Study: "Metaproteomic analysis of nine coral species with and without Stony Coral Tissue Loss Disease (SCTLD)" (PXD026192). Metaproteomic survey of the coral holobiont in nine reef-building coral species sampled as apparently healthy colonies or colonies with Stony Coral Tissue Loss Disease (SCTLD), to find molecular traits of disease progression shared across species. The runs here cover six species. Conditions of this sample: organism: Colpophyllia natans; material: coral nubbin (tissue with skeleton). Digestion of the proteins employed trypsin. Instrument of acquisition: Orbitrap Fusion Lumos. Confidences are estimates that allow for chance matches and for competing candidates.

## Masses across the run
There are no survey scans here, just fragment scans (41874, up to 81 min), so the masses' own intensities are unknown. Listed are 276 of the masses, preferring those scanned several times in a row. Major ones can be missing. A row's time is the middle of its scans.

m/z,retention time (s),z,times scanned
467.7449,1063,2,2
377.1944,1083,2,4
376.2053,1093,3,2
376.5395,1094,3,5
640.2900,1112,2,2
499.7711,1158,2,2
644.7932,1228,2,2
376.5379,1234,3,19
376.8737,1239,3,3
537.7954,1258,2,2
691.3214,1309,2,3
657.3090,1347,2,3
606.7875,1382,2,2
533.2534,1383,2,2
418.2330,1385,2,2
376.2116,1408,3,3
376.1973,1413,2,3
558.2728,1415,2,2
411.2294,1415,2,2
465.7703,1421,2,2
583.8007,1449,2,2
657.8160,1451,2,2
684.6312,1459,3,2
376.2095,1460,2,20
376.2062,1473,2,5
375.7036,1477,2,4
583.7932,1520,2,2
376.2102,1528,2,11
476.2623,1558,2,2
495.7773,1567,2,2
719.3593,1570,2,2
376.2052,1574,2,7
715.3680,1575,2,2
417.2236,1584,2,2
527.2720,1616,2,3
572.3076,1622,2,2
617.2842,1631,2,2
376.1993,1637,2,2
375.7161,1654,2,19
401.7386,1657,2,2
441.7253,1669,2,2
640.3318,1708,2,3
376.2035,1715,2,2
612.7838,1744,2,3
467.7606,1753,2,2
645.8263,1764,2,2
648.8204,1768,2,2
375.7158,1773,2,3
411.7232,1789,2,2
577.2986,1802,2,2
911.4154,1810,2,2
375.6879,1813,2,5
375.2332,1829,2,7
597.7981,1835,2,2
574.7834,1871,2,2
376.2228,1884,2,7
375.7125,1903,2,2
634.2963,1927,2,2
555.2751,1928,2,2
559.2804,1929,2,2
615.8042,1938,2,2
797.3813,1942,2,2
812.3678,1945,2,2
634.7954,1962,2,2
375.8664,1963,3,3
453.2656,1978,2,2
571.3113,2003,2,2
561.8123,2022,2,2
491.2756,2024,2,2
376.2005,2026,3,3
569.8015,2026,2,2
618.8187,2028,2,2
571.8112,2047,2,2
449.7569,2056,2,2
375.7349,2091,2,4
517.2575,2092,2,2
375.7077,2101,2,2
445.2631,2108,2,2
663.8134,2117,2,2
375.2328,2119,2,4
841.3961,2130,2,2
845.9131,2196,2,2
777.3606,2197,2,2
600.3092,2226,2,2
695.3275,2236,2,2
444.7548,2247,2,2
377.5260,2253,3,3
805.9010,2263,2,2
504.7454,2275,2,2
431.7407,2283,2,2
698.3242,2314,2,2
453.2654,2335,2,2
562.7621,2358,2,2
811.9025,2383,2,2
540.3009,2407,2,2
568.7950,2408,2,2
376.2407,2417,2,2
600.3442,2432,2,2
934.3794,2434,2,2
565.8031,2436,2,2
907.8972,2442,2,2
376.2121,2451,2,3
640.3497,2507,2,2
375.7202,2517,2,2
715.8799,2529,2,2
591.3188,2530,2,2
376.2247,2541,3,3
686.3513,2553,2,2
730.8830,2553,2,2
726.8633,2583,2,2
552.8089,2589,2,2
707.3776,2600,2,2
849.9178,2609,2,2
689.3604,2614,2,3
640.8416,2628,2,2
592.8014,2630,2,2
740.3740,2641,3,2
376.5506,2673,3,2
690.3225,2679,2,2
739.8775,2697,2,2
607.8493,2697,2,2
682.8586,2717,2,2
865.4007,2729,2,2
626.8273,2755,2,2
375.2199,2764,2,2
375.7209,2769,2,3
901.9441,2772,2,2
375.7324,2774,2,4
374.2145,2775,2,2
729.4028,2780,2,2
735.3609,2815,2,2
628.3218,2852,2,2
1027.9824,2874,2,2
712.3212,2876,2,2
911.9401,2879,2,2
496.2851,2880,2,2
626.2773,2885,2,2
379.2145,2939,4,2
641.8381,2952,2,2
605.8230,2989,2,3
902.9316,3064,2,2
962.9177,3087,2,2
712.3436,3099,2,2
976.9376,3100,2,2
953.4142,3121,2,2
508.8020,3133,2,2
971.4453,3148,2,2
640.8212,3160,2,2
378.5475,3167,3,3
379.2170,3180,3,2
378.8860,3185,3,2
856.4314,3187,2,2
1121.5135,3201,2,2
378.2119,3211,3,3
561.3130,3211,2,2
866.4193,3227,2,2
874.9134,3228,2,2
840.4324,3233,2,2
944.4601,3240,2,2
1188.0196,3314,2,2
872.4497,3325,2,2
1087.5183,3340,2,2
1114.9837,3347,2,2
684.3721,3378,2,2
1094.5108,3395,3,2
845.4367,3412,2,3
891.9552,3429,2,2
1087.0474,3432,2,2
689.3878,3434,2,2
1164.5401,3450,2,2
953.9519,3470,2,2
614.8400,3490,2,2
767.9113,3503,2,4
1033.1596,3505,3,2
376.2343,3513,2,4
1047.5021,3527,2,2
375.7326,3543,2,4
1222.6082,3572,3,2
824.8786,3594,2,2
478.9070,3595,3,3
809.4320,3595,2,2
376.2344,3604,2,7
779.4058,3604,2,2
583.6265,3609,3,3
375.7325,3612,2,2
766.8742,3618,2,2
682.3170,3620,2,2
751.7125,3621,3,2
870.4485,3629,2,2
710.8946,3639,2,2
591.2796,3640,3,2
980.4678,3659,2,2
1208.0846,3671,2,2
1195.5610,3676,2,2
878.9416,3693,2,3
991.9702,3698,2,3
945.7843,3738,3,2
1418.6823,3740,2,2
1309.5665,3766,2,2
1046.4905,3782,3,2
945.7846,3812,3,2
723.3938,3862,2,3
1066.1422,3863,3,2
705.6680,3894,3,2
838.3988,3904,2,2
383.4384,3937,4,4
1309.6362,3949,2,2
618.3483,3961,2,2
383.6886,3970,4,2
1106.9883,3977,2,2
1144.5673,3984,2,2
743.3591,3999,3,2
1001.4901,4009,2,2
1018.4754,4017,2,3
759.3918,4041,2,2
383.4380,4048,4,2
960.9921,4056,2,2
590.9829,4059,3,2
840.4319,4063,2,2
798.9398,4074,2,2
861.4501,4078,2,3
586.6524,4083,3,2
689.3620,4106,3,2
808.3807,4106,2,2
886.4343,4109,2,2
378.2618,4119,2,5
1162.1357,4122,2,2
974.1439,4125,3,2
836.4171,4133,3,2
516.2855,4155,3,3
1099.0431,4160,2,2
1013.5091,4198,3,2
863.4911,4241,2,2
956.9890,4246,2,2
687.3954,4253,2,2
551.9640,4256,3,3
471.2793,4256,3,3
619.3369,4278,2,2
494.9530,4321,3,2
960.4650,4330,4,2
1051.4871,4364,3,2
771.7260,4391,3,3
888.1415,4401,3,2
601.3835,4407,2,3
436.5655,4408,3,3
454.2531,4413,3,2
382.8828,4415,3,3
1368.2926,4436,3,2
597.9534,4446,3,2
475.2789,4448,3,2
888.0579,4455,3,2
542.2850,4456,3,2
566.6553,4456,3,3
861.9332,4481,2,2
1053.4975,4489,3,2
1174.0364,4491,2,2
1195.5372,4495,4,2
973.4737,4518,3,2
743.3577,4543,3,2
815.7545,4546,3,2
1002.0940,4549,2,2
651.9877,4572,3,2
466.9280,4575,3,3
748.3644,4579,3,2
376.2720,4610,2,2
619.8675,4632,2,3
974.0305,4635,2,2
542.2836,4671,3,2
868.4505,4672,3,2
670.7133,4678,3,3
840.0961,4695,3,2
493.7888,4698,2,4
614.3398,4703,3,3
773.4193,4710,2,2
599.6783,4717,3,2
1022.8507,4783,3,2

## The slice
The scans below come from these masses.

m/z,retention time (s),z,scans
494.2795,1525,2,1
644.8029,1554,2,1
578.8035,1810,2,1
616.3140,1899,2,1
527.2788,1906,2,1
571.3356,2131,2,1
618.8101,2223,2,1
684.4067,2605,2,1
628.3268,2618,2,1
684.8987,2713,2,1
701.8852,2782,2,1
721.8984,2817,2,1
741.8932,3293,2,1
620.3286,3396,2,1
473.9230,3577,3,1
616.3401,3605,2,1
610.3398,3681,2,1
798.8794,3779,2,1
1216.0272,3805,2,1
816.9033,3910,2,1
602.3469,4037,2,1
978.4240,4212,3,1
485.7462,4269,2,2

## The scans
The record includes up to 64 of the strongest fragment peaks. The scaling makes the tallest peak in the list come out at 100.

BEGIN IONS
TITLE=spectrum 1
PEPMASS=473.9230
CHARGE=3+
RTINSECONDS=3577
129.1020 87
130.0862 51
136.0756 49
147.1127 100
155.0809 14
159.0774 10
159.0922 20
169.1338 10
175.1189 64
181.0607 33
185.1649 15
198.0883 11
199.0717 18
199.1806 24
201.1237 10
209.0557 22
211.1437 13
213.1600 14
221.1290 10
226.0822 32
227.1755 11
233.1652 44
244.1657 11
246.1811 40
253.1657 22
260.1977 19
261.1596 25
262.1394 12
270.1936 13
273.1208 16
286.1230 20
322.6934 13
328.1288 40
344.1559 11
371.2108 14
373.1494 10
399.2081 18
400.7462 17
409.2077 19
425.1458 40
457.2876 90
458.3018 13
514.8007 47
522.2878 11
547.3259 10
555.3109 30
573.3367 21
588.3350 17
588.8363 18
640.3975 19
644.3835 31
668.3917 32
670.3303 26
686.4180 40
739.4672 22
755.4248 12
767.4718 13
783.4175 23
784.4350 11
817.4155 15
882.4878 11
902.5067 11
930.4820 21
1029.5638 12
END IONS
Match: ENFDLRPGMIVK picked at isotope +1 (near certain, 99%)
Explained peaks: 129.1020 -> y1-H2O | 130.0862 -> y1-NH3 | 147.1127 -> y1 | 226.0822 -> b2-H2O | 246.1811 -> y2 | 286.1230 -> PGM internal | 322.6934 -> y6 2+ | 373.1494 -> b3-H2O | 399.2081 -> PGMI internal | 400.7462 -> y7 2+ | 457.2876 -> y8 2+ | 514.8007 -> y9 2+ | 547.3259 -> y5 | 588.3350 -> y10 2+ | 588.8363 -> y10 2+ M+1 | 644.3835 -> y6

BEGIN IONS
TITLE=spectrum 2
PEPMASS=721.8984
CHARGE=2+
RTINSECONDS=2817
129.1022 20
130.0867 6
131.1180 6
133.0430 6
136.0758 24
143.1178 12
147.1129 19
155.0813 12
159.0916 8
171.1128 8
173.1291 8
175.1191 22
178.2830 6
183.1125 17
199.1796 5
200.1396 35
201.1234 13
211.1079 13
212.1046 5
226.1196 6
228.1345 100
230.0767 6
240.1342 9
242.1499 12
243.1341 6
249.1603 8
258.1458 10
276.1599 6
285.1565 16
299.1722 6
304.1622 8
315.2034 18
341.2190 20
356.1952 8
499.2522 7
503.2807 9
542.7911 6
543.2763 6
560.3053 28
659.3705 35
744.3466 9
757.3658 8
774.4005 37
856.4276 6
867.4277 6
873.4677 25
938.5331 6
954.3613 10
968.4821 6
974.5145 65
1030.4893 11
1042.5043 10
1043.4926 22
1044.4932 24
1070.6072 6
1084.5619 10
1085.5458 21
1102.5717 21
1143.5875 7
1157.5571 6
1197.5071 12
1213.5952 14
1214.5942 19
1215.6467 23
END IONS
Match: INLQTVDVGNLEK (near certain, 99%)
Explained peaks: 129.1022 -> y1-H2O | 130.0867 -> y1-NH3 | 147.1129 -> y1 | 173.1291 -> TV-CO internal | 183.1125 -> TV-H2O internal | 200.1396 -> a2 | 201.1234 -> TV internal | 211.1079 -> b2-NH3 | 228.1345 -> b2 | 242.1499 -> LQ internal | 243.1341 -> LE internal | 258.1458 -> y2-H2O | 276.1599 -> y2 | 285.1565 -> GNL internal | 341.2190 -> b3 | 356.1952 -> NLQ internal | 503.2807 -> y4 | 542.7911 -> y10-H2O 2+ | 543.2763 -> y5-NH3 | 560.3053 -> y5 | 659.3705 -> y6 | 757.3658 -> y7-NH3 | 774.4005 -> y7 | 873.4677 -> y8 | 974.5145 -> y9 | 1084.5619 -> y10-H2O | 1085.5458 -> y10-NH3 | 1102.5717 -> y10 | 1215.6467 -> y11

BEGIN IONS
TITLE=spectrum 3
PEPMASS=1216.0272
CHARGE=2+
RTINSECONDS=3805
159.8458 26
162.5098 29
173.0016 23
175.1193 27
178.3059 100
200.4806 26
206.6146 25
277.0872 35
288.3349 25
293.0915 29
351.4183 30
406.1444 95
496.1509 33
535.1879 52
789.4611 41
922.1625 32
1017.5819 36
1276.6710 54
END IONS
Match: [Gln->pyro-Glu]-QFM[Oxidation]EFDEDNSGDIDIMELKR (very likely, 90%)
Explained peaks: 175.1193 -> y1 | 277.0872 -> M[Oxidation]E internal | 406.1444 -> b3 | 535.1879 -> b4 | 789.4611 -> y6 | 1017.5819 -> y8 | 1276.6710 -> y11

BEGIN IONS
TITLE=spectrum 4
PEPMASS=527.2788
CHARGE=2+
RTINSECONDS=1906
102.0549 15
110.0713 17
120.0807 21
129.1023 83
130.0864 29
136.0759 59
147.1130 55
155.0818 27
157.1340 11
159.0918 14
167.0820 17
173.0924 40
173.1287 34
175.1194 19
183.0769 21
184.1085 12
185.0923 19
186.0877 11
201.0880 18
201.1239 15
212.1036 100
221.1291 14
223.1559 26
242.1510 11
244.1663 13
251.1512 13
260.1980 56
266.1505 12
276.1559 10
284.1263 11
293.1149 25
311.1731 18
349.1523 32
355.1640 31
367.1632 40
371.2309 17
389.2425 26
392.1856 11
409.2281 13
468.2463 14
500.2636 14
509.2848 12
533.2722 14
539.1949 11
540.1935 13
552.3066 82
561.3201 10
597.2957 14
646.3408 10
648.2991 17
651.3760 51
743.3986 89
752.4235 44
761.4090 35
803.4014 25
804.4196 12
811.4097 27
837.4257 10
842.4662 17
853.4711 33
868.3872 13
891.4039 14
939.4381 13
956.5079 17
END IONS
Match: EATTVYELK (near certain, 99%)
Explained peaks: 102.0549 -> a1 | 129.1023 -> y1-H2O | 130.0864 -> y1-NH3 | 136.0759 -> imm. Y | 147.1130 -> y1 | 173.0924 -> a2 | 183.0769 -> b2-H2O | 201.0880 -> b2 | 260.1980 -> y2 | 284.1263 -> b3-H2O | 371.2309 -> y3-H2O | 389.2425 -> y3 | 392.1856 -> VYE internal | 552.3066 -> y4 | 651.3760 -> y5 | 752.4235 -> y6 | 853.4711 -> y7

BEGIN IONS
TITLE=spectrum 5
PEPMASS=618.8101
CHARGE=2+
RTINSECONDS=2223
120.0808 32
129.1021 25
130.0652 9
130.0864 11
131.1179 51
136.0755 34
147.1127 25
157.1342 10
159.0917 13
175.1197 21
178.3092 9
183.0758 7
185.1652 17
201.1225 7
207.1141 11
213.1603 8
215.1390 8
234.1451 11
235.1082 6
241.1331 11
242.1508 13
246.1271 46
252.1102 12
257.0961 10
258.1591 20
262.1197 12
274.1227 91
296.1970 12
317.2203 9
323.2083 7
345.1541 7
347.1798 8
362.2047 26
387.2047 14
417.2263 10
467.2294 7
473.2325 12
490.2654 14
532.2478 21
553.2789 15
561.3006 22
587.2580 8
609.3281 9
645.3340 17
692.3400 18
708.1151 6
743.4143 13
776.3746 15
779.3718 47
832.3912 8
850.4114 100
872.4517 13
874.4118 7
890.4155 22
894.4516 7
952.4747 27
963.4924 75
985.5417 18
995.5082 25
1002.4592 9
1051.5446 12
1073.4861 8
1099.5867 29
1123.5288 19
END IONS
Match: LC[Carbamidomethyl]IASMAQGASK (near certain, 99%)
Explained peaks: 129.1021 -> y1-H2O | 130.0864 -> y1-NH3 | 147.1127 -> y1 | 234.1451 -> y2 | 246.1271 -> a2 | 274.1227 -> b2 | 362.2047 -> y4 | 387.2047 -> b3 | 473.2325 -> y5-NH3 | 490.2654 -> y5 | 561.3006 -> y6 | 692.3400 -> y7 | 779.3718 -> y8 | 832.3912 -> y9-H2O | 850.4114 -> y9 | 963.4924 -> y10 | 1073.4861 -> b11-NH3 | 1123.5288 -> y11
Probably mixed in: EAFNMIDQNR (2+), giving 175.1197 -> y1 | 532.2478 -> y4 | 645.3340 -> y5 | 776.3746 -> y6 | 890.4155 -> y7

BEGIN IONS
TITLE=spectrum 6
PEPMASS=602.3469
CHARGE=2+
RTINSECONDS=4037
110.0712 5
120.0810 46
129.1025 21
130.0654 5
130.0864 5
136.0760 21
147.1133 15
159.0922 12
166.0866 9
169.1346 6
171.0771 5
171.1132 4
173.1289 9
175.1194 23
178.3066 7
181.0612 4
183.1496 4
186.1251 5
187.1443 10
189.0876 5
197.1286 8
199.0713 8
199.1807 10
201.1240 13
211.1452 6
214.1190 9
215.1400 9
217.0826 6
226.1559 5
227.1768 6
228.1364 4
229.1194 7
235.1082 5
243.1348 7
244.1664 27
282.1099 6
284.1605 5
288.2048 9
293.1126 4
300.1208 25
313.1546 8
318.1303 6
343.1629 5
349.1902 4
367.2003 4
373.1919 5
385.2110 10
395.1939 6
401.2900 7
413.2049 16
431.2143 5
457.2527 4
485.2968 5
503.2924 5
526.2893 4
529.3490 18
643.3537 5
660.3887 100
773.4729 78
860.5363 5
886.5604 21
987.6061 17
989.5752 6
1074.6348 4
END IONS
Match: ESTLIMQLLR (near certain, 99%)
Explained peaks: 175.1194 -> y1 | 187.1443 -> TL-CO internal | 189.0876 -> a2 | 197.1286 -> TL-H2O internal | 199.0713 -> b2-H2O | 199.1807 -> LI-CO internal | 215.1400 -> TL internal | 217.0826 -> b2 | 227.1768 -> LI internal | 288.2048 -> y2 | 300.1208 -> b3-H2O | 318.1303 -> b3 | 373.1919 -> IMQ internal | 401.2900 -> y3 | 413.2049 -> b4-H2O | 431.2143 -> b4 | 485.2968 -> y8-H2O 2+ | 526.2893 -> b5-H2O | 529.3490 -> y4 | 660.3887 -> y5 | 773.4729 -> y6 | 886.5604 -> y7 | 987.6061 -> y8 | 1074.6348 -> y9

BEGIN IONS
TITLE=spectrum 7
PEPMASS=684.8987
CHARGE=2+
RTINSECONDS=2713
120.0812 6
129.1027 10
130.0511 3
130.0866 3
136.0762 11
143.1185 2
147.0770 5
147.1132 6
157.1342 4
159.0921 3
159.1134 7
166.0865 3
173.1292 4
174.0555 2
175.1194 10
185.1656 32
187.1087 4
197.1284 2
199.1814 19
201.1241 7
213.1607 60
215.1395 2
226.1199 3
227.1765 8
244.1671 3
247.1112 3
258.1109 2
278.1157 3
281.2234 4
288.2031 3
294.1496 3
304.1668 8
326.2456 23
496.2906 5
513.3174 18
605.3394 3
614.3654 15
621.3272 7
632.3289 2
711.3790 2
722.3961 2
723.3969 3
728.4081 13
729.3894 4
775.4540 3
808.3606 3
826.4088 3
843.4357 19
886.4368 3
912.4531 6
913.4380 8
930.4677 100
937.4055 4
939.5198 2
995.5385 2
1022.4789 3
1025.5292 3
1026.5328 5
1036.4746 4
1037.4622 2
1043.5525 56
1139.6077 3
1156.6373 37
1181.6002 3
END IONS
Match: LVIISN[Deamidated]NTPQLR (likely, 80%); or LVIISNN[Deamidated]TPQLR (long shot, 15%)
Explained peaks for the first candidate: 173.1292 -> IS-CO internal | 175.1194 -> y1 | 185.1656 -> a2 | 199.1814 -> II-CO internal | 201.1241 -> IS internal | 213.1607 -> b2 | 226.1199 -> PQ internal | 227.1765 -> II internal | 288.2031 -> y2 | 326.2456 -> b3 | 496.2906 -> y4-NH3 | 513.3174 -> y4 | 614.3654 -> y5 | 711.3790 -> y6-NH3 | 728.4081 -> y6 | 826.4088 -> y7-NH3 | 843.4357 -> y7 | 912.4531 -> y8-H2O | 913.4380 -> y8-NH3 | 930.4677 -> y8 | 1026.5328 -> y9-NH3 | 1043.5525 -> y9 | 1139.6077 -> y10-NH3 | 1156.6373 -> y10

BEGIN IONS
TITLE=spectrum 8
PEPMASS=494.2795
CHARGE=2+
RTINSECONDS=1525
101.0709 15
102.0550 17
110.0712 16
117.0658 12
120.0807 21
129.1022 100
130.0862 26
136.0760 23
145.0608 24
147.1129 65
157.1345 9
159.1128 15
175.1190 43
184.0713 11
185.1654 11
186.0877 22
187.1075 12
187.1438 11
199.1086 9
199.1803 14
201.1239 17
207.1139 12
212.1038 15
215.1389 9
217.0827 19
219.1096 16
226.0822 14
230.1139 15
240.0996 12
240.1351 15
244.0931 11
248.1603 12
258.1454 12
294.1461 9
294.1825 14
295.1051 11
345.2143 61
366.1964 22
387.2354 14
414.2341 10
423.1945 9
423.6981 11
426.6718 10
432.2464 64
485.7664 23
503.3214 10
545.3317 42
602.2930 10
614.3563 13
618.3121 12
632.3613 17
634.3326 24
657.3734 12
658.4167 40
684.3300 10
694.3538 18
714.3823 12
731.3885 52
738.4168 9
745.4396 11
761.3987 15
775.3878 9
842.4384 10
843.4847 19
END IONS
Match: GSGQLLSPTK (near certain, 99%)
Explained peaks: 101.0709 -> imm. Q | 117.0658 -> a2 | 129.1022 -> y1-H2O | 130.0862 -> y1-NH3 | 145.0608 -> b2 | 147.1129 -> y1 | 184.0713 -> b3-H2O | 248.1603 -> y2 | 345.2143 -> y3 | 414.2341 -> y4-H2O | 432.2464 -> y4 | 485.7664 -> precursor-NH3 2+ | 545.3317 -> y5 | 658.4167 -> y6 | 843.4847 -> y8

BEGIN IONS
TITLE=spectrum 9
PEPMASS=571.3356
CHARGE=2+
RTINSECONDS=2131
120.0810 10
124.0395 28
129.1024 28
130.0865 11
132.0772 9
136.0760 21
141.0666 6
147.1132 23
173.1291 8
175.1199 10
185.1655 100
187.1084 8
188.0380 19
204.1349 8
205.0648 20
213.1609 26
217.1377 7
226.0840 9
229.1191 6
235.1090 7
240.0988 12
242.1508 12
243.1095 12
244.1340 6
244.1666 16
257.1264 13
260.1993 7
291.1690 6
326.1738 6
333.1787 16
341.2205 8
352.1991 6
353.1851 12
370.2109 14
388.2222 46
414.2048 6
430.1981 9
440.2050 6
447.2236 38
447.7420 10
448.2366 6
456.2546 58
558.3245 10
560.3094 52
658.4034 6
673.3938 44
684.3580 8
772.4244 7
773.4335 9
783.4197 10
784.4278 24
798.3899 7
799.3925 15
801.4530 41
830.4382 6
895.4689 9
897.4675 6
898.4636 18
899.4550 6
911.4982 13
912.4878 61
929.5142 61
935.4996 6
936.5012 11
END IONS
Match: VIQQILNGEK (near certain, 99%)
Explained peaks: 129.1024 -> y1-H2O | 130.0865 -> y1-NH3 | 147.1132 -> y1 | 185.1655 -> a2 | 213.1609 -> b2 | 242.1508 -> IQ internal | 257.1264 -> QQ internal | 333.1787 -> y3 | 341.2205 -> b3 | 370.2109 -> IQQ internal | 414.2048 -> LNGE internal | 430.1981 -> y4-NH3 | 447.2236 -> y4 | 456.2546 -> y8-H2O 2+ | 560.3094 -> y5 | 673.3938 -> y6 | 784.4278 -> y7-NH3 | 801.4530 -> y7 | 911.4982 -> y8-H2O | 912.4878 -> y8-NH3 | 929.5142 -> y8

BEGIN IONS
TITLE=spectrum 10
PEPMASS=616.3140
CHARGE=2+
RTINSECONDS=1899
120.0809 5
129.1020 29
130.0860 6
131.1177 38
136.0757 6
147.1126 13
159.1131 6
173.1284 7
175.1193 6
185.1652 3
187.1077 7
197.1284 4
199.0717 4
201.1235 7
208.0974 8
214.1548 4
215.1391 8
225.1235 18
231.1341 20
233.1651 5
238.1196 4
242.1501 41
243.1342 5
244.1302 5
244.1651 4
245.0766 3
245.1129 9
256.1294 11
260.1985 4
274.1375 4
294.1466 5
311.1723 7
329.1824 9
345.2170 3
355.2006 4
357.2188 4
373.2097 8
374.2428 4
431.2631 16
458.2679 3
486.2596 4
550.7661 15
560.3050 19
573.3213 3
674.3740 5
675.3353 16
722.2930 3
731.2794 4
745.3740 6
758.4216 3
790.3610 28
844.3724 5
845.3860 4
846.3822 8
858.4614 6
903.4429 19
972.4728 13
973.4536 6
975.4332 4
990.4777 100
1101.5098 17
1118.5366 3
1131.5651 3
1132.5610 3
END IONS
Match: not identified

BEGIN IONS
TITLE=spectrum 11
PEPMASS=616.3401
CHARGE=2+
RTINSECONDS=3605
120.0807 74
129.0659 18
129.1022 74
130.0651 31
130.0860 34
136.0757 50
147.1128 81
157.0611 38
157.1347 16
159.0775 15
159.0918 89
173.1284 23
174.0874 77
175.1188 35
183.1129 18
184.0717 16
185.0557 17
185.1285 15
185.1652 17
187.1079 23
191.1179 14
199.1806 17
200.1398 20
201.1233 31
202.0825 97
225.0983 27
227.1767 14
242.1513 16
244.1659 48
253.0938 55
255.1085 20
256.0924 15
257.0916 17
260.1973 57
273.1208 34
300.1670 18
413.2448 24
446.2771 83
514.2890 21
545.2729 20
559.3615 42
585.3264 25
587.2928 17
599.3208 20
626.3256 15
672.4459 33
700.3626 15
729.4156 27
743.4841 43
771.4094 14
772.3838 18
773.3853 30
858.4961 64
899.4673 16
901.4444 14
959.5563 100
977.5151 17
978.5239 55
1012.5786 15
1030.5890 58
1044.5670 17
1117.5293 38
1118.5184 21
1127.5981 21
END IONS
Match: NSATDALLWLK (near certain, 99%)
Explained peaks: 129.1022 -> y1-H2O | 130.0860 -> y1-NH3 | 147.1128 -> y1 | 157.1347 -> AL-CO internal | 159.0775 -> SA internal | 159.0918 -> imm. W | 174.0874 -> a2 | 184.0717 -> b2-H2O | 185.0557 -> b2-NH3 | 185.1285 -> AL internal | 199.1806 -> LL-CO internal | 202.0825 -> b2 | 227.1767 -> LL internal | 255.1085 -> b3-H2O | 256.0924 -> b3-NH3 | 260.1973 -> y2 | 273.1208 -> b3 | 446.2771 -> y3 | 559.3615 -> y4 | 672.4459 -> y5 | 743.4841 -> y6 | 959.5563 -> y8 | 1012.5786 -> y9-H2O | 1030.5890 -> y9

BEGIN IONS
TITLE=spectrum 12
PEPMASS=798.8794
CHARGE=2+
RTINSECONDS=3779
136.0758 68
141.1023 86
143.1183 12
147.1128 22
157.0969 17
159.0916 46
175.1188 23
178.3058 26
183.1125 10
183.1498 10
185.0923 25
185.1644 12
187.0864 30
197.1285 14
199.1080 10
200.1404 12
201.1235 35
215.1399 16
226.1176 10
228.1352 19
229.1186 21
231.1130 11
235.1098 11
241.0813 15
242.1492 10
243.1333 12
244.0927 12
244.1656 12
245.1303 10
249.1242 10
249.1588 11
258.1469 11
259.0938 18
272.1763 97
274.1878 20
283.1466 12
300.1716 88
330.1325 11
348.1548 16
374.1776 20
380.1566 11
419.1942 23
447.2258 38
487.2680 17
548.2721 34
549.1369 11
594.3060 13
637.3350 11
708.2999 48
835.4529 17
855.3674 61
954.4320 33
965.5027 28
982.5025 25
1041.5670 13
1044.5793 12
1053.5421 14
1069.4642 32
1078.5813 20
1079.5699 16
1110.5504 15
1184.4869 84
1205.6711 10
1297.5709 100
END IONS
Match: LWLDDVFC[Carbamidomethyl]TGNEK (very likely, 90%)
Explained peaks: 147.1128 -> y1 | 159.0916 -> imm. W | 201.1235 -> LD-CO internal | 229.1186 -> LD internal | 244.0927 -> NE internal | 258.1469 -> y2-H2O | 272.1763 -> a2 | 300.1716 -> b2 | 330.1325 -> DDV internal | 447.2258 -> y4 | 548.2721 -> y5 | 708.2999 -> y6 | 855.3674 -> y7 | 954.4320 -> y8 | 1069.4642 -> y9 | 1184.4869 -> y10 | 1297.5709 -> y11

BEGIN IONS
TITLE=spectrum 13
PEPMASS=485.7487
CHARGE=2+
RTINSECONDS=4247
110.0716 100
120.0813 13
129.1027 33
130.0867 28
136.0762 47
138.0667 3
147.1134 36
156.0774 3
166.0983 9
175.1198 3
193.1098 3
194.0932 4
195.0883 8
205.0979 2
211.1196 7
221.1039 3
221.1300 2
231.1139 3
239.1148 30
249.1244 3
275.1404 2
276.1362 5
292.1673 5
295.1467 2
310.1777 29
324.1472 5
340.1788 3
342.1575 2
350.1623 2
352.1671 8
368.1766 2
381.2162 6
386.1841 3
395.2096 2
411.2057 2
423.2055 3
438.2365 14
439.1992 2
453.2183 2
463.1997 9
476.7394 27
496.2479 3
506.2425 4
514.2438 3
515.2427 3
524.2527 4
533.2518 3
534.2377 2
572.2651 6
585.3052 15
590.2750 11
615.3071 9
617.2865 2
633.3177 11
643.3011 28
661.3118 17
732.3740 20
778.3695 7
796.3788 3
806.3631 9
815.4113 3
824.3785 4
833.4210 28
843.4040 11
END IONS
Match: HWVTHYK (likely, 80%)
Explained peaks: 110.0716 -> imm. H | 129.1027 -> y1-H2O | 130.0867 -> y1-NH3 | 136.0762 -> imm. Y | 147.1134 -> y1 | 310.1777 -> y2 | 324.1472 -> b2 | 395.2096 -> a3 | 423.2055 -> b3 | 476.7394 -> precursor-H2O 2+ | 506.2425 -> b4-H2O | 524.2527 -> b4 | 633.3177 -> a5 | 643.3011 -> b5-H2O | 661.3118 -> b5 | 796.3788 -> a6 | 806.3631 -> b6-H2O | 815.4113 -> y6-H2O | 824.3785 -> b6 | 833.4210 -> y6

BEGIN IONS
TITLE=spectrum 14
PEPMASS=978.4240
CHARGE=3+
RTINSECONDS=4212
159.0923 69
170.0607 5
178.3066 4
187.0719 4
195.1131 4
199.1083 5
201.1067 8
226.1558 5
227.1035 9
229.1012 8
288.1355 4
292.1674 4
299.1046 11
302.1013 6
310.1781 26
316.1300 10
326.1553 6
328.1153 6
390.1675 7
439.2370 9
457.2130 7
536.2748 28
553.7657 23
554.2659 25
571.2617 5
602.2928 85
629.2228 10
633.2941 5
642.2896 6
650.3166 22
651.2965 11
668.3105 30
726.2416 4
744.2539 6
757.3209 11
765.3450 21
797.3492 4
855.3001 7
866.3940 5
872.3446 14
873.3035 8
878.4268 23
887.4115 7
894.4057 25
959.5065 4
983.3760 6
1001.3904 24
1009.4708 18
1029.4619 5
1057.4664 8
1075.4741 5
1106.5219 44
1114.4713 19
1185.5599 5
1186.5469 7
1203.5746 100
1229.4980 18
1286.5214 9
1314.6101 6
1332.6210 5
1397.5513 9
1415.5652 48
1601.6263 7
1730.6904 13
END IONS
Match: unidentified

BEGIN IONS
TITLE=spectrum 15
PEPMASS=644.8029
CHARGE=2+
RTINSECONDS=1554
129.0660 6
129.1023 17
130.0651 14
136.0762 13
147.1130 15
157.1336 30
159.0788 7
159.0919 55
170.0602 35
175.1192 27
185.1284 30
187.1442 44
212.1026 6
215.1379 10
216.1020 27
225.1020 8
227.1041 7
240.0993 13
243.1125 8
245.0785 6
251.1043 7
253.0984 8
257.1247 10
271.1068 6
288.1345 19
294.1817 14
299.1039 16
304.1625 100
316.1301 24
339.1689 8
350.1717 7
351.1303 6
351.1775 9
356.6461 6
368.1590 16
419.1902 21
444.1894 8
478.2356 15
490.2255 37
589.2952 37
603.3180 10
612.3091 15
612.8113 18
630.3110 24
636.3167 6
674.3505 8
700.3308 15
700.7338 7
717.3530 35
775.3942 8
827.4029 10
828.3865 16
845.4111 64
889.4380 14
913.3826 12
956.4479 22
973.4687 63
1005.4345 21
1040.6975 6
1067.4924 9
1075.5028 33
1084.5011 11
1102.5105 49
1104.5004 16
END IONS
Match: WEQQQVADER (near certain, 99%)
Explained peaks: 159.0919 -> imm. W | 175.1192 -> y1 | 245.0785 -> DE internal | 257.1247 -> QQ internal | 288.1345 -> a2 | 304.1625 -> y2 | 316.1301 -> b2 | 350.1717 -> y6-H2O 2+ | 419.1902 -> y3 | 444.1894 -> b3 | 478.2356 -> y8-H2O 2+ | 490.2255 -> y4 | 589.2952 -> y5 | 700.3308 -> y6-NH3 | 717.3530 -> y6 | 827.4029 -> y7-H2O | 828.3865 -> y7-NH3 | 845.4111 -> y7 | 956.4479 -> y8-NH3 | 973.4687 -> y8 | 1084.5011 -> y9-H2O | 1102.5105 -> y9

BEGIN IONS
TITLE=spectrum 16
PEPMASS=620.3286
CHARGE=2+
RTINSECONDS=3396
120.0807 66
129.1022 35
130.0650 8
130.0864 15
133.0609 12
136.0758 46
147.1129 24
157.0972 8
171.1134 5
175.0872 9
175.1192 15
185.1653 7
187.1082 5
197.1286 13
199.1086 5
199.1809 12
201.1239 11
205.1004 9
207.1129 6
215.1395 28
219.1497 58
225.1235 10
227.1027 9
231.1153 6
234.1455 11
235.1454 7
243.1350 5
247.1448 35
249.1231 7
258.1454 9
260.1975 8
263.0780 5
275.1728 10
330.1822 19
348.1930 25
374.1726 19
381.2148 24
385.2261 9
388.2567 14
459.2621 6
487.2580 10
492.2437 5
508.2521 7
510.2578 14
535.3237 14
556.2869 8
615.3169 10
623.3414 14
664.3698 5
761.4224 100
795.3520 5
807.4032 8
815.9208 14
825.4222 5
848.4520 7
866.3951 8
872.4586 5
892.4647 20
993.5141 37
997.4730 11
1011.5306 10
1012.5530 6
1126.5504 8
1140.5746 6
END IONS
Match: VFTMPEFLQK (near certain, 99%)
Explained peaks: 120.0807 -> imm. F | 129.1022 -> y1-H2O | 130.0864 -> y1-NH3 | 147.1129 -> y1 | 199.1086 -> PE-CO internal | 219.1497 -> a2 | 227.1027 -> PE internal | 231.1153 -> FT-H2O internal | 247.1448 -> b2 | 249.1231 -> FT internal | 258.1454 -> y2-NH3 | 275.1728 -> y2 | 330.1822 -> b3-H2O | 348.1930 -> b3 | 374.1726 -> PEF internal | 381.2148 -> y6 2+ | 388.2567 -> y3 | 487.2580 -> PEFL internal | 535.3237 -> y4 | 615.3169 -> PEFLQ internal | 664.3698 -> y5 | 761.4224 -> y6 | 892.4647 -> y7 | 993.5141 -> y8 | 1140.5746 -> y9

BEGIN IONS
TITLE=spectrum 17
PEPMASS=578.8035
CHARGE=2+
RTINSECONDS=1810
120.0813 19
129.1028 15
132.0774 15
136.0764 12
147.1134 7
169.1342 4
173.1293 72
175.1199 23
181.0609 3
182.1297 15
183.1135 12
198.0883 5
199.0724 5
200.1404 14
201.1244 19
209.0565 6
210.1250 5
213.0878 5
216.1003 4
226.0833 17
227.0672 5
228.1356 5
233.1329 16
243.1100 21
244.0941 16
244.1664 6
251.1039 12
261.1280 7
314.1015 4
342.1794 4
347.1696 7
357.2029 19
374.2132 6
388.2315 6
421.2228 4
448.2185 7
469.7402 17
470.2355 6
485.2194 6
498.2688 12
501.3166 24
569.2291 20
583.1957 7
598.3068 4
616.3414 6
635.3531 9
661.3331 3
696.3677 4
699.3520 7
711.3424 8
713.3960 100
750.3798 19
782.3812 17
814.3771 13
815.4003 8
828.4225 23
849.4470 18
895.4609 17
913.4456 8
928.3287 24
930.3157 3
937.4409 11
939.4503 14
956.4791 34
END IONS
Match: TVQDPDLNVR (near certain, 99%)
Explained peaks: 173.1293 -> a2 | 175.1199 -> y1 | 183.1135 -> b2-H2O | 200.1404 -> VQ-CO internal | 201.1244 -> b2 | 213.0878 -> DP internal | 216.1003 -> QD-CO internal | 228.1356 -> VQ internal | 244.0941 -> QD internal | 357.2029 -> y6 2+ | 388.2315 -> y3 | 469.7402 -> y8-H2O 2+ | 470.2355 -> y8-NH3 2+ | 501.3166 -> y4 | 616.3414 -> y5 | 696.3677 -> y6-NH3 | 713.3960 -> y6 | 828.4225 -> y7 | 939.4503 -> y8-NH3 | 956.4791 -> y8

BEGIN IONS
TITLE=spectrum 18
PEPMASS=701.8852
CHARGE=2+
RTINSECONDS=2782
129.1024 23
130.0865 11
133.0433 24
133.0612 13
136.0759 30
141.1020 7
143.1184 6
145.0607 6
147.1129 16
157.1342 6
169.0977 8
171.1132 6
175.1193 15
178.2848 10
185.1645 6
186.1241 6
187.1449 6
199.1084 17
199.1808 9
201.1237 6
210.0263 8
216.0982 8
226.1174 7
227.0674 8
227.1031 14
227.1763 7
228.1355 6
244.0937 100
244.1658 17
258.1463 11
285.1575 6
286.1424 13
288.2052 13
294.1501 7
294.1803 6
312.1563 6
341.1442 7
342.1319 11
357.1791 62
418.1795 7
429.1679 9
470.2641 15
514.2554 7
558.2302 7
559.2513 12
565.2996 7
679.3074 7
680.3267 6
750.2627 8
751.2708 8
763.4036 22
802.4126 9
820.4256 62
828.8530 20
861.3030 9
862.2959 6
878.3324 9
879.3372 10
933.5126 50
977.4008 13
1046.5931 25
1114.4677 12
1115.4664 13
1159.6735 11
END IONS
Match: DQLLLGPAYSTPK (near certain, 99%)
Explained peaks: 129.1024 -> y1-H2O | 130.0865 -> y1-NH3 | 136.0759 -> imm. Y | 141.1020 -> PA-CO internal | 143.1184 -> LG-CO internal | 147.1129 -> y1 | 169.0977 -> PA internal | 171.1132 -> LG internal | 199.1084 -> TP internal | 199.1808 -> LL-CO internal | 216.0982 -> a2 | 227.0674 -> b2-NH3 | 227.1763 -> LL internal | 244.0937 -> b2 | 244.1658 -> y2 | 286.1424 -> STP internal | 357.1791 -> b3 | 470.2641 -> b4 | 763.4036 -> y7 | 802.4126 -> y8-H2O | 820.4256 -> y8 | 933.5126 -> y9 | 1046.5931 -> y10 | 1159.6735 -> y11

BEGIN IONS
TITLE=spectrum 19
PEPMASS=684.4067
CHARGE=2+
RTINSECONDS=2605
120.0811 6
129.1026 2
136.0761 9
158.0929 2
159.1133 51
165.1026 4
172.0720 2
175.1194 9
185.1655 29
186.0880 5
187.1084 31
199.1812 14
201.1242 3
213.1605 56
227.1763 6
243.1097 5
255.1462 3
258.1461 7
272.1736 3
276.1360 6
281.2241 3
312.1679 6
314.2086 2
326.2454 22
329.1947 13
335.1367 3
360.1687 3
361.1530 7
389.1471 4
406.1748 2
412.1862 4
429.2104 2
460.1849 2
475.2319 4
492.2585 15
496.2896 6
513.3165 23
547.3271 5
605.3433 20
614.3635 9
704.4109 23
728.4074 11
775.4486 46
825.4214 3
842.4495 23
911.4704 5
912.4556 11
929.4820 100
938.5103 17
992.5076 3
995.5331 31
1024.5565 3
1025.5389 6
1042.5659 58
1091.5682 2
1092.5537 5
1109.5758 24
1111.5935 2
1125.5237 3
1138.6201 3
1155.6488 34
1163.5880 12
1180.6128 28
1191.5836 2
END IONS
Match: LVIISNNTPQLR (near certain, 99%)
Explained peaks: 158.0929 -> y1-NH3 | 175.1194 -> y1 | 185.1655 -> a2 | 199.1812 -> II-CO internal | 201.1242 -> IS internal | 213.1605 -> b2 | 227.1763 -> II internal | 314.2086 -> IIS internal | 326.2454 -> b3 | 429.2104 -> ISNN internal | 496.2896 -> y4-NH3 | 513.3165 -> y4 | 614.3635 -> y5 | 728.4074 -> y6 | 825.4214 -> y7-NH3 | 842.4495 -> y7 | 911.4704 -> y8-H2O | 912.4556 -> y8-NH3 | 929.4820 -> y8 | 1024.5565 -> y9-H2O | 1025.5389 -> y9-NH3 | 1042.5659 -> y9 | 1138.6201 -> y10-NH3 | 1155.6488 -> y10

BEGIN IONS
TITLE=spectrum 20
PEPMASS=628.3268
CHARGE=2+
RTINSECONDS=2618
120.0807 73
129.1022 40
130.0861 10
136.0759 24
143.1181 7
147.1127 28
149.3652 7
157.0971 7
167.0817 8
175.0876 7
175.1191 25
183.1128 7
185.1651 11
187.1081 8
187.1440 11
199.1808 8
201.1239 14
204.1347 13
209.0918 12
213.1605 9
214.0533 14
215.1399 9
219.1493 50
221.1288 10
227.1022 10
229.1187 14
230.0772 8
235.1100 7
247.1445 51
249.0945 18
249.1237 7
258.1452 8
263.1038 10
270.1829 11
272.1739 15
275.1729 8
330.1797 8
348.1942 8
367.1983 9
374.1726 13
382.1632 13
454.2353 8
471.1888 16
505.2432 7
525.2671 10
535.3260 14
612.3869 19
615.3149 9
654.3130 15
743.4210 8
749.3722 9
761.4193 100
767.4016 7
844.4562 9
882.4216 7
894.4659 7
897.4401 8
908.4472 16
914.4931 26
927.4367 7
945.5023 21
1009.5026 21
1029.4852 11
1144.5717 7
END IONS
Compared with scan 16, the neutral mass is about 16.00 Da heavier. The peaks in common include scan 16's b2, b3, y1, y2, y4 and y6. Moved by the same mass: scan 16's y7 to 908.4472, y8 to 1009.5026.
Match: VFTM[Oxidation]PEFLQK (near certain, 99%)
Explained peaks: 120.0807 -> imm. F | 129.1022 -> y1-H2O | 130.0861 -> y1-NH3 | 147.1127 -> y1 | 209.0918 -> PE-H2O internal | 219.1493 -> a2 | 221.1288 -> FT-CO internal | 227.1022 -> PE internal | 247.1445 -> b2 | 249.1237 -> FT internal | 258.1452 -> y2-NH3 | 275.1729 -> y2 | 330.1797 -> b3-H2O | 348.1942 -> b3 | 374.1726 -> PEF internal | 535.3260 -> y4 | 615.3149 -> PEFLQ internal | 743.4210 -> y6-H2O | 761.4193 -> y6 | 844.4562 -> y7-CH4SO | 908.4472 -> y7 | 945.5023 -> y8-CH4SO | 1009.5026 -> y8

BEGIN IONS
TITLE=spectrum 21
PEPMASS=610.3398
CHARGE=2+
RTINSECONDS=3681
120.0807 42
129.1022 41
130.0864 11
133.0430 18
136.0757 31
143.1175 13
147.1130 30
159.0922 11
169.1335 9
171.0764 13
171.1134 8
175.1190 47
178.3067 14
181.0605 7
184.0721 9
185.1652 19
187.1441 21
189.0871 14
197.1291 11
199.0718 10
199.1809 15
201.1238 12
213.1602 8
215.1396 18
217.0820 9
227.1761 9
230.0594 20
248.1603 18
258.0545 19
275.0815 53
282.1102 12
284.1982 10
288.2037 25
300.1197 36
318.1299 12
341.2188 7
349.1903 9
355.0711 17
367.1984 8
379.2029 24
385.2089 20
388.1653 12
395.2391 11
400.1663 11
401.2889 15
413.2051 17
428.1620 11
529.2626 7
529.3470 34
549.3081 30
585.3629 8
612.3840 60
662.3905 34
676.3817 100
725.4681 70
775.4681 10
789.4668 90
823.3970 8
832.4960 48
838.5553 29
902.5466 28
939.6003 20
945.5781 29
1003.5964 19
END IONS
Relative to scan 6, this peptide measures about 15.99 Da heavier. Shared peaks include scan 6's b2, b3, y1, y2, y3 and y4. Shifted by that mass: that scan's y5 to 676.3817, y6 to 789.4668, y7 to 902.5466, y8 to 1003.5964.
Match: ESTLIM[Oxidation]QLLR (near certain, 99%)
Explained peaks: 175.1190 -> y1 | 189.0871 -> a2 | 199.0718 -> b2-H2O | 217.0820 -> b2 | 288.2037 -> y2 | 300.1197 -> b3-H2O | 318.1299 -> b3 | 395.2391 -> y6 2+ | 401.2889 -> y3 | 413.2051 -> b4-H2O | 529.3470 -> y4 | 612.3840 -> y5-CH4SO | 676.3817 -> y5 | 725.4681 -> y6-CH4SO | 789.4668 -> y6 | 838.5553 -> y7-CH4SO | 902.5466 -> y7 | 939.6003 -> y8-CH4SO | 1003.5964 -> y8

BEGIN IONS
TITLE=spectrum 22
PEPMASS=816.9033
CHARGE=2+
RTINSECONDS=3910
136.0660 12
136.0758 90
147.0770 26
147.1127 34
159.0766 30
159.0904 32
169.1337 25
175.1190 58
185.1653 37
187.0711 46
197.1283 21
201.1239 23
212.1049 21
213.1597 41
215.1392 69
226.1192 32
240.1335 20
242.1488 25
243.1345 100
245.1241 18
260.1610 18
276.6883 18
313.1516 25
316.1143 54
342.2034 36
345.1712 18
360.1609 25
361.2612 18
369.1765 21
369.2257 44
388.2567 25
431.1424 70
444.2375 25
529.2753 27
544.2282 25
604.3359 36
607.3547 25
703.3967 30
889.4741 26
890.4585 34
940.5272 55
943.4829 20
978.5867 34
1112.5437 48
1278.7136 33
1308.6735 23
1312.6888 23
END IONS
Match: DAEDIEAWVSEKLQ (very likely, 90%)
Explained peaks: 147.0770 -> y1 | 159.0766 -> a2 | 159.0904 -> imm. W | 187.0711 -> b2 | 242.1488 -> y2-H2O | 243.1345 -> y2-NH3 | 260.1610 -> y2 | 316.1143 -> b3 | 388.2567 -> y3 | 431.1424 -> b4 | 544.2282 -> b5 | 604.3359 -> y5 | 703.3967 -> y6 | 889.4741 -> y7 | 943.4829 -> y8-NH3

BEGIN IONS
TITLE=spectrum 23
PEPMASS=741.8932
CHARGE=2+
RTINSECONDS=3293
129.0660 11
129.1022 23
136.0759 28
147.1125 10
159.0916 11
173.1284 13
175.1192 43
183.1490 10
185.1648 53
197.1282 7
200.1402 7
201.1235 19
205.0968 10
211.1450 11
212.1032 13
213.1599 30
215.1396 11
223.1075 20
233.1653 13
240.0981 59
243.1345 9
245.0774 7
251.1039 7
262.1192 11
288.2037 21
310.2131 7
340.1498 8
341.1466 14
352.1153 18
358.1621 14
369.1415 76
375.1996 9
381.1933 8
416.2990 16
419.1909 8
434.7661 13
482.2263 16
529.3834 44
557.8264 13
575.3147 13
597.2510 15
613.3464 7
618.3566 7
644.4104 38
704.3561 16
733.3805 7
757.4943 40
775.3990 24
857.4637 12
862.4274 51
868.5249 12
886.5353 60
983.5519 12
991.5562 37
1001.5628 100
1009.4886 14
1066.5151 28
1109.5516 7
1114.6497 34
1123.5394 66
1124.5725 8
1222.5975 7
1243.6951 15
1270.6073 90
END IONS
Match: IVFGGFSAESLAER (very likely, 90%)
Explained peaks: 175.1192 -> y1 | 185.1648 -> a2 | 213.1599 -> b2 | 262.1192 -> FGG internal | 375.1996 -> y3 | 575.3147 -> y5 | 704.3561 -> y6 | 775.3990 -> y7 | 862.4274 -> y8 | 1009.4886 -> y9 | 1066.5151 -> y10 | 1123.5394 -> y11 | 1270.6073 -> y12

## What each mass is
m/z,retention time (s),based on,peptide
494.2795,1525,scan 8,GSGQLLSPTK
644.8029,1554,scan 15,WEQQQVADER
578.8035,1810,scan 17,TVQDPDLNVR
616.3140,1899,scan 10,not assigned
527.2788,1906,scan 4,EATTVYELK
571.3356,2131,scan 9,VIQQILNGEK
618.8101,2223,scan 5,LC[Carbamidomethyl]IASMAQGASK
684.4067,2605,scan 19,LVIISNNTPQLR
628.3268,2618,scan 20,VFTM[Oxidation]PEFLQK
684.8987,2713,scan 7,LVIISN[Deamidated]NTPQLR (site uncertain)
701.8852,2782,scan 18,DQLLLGPAYSTPK
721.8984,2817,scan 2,INLQTVDVGNLEK
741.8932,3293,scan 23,IVFGGFSAESLAER
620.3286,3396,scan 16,VFTMPEFLQK
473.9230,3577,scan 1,ENFDLRPGMIVK picked at isotope +1
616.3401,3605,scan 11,NSATDALLWLK
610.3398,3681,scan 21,ESTLIM[Oxidation]QLLR
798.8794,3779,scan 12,LWLDDVFC[Carbamidomethyl]TGNEK
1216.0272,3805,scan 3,[Gln->pyro-Glu]-QFM[Oxidation]EFDEDNSGDIDIMELKR
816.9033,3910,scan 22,DAEDIEAWVSEKLQ
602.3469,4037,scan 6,ESTLIMQLLR
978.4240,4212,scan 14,not assigned
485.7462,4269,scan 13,HWVTHYK (uncertain)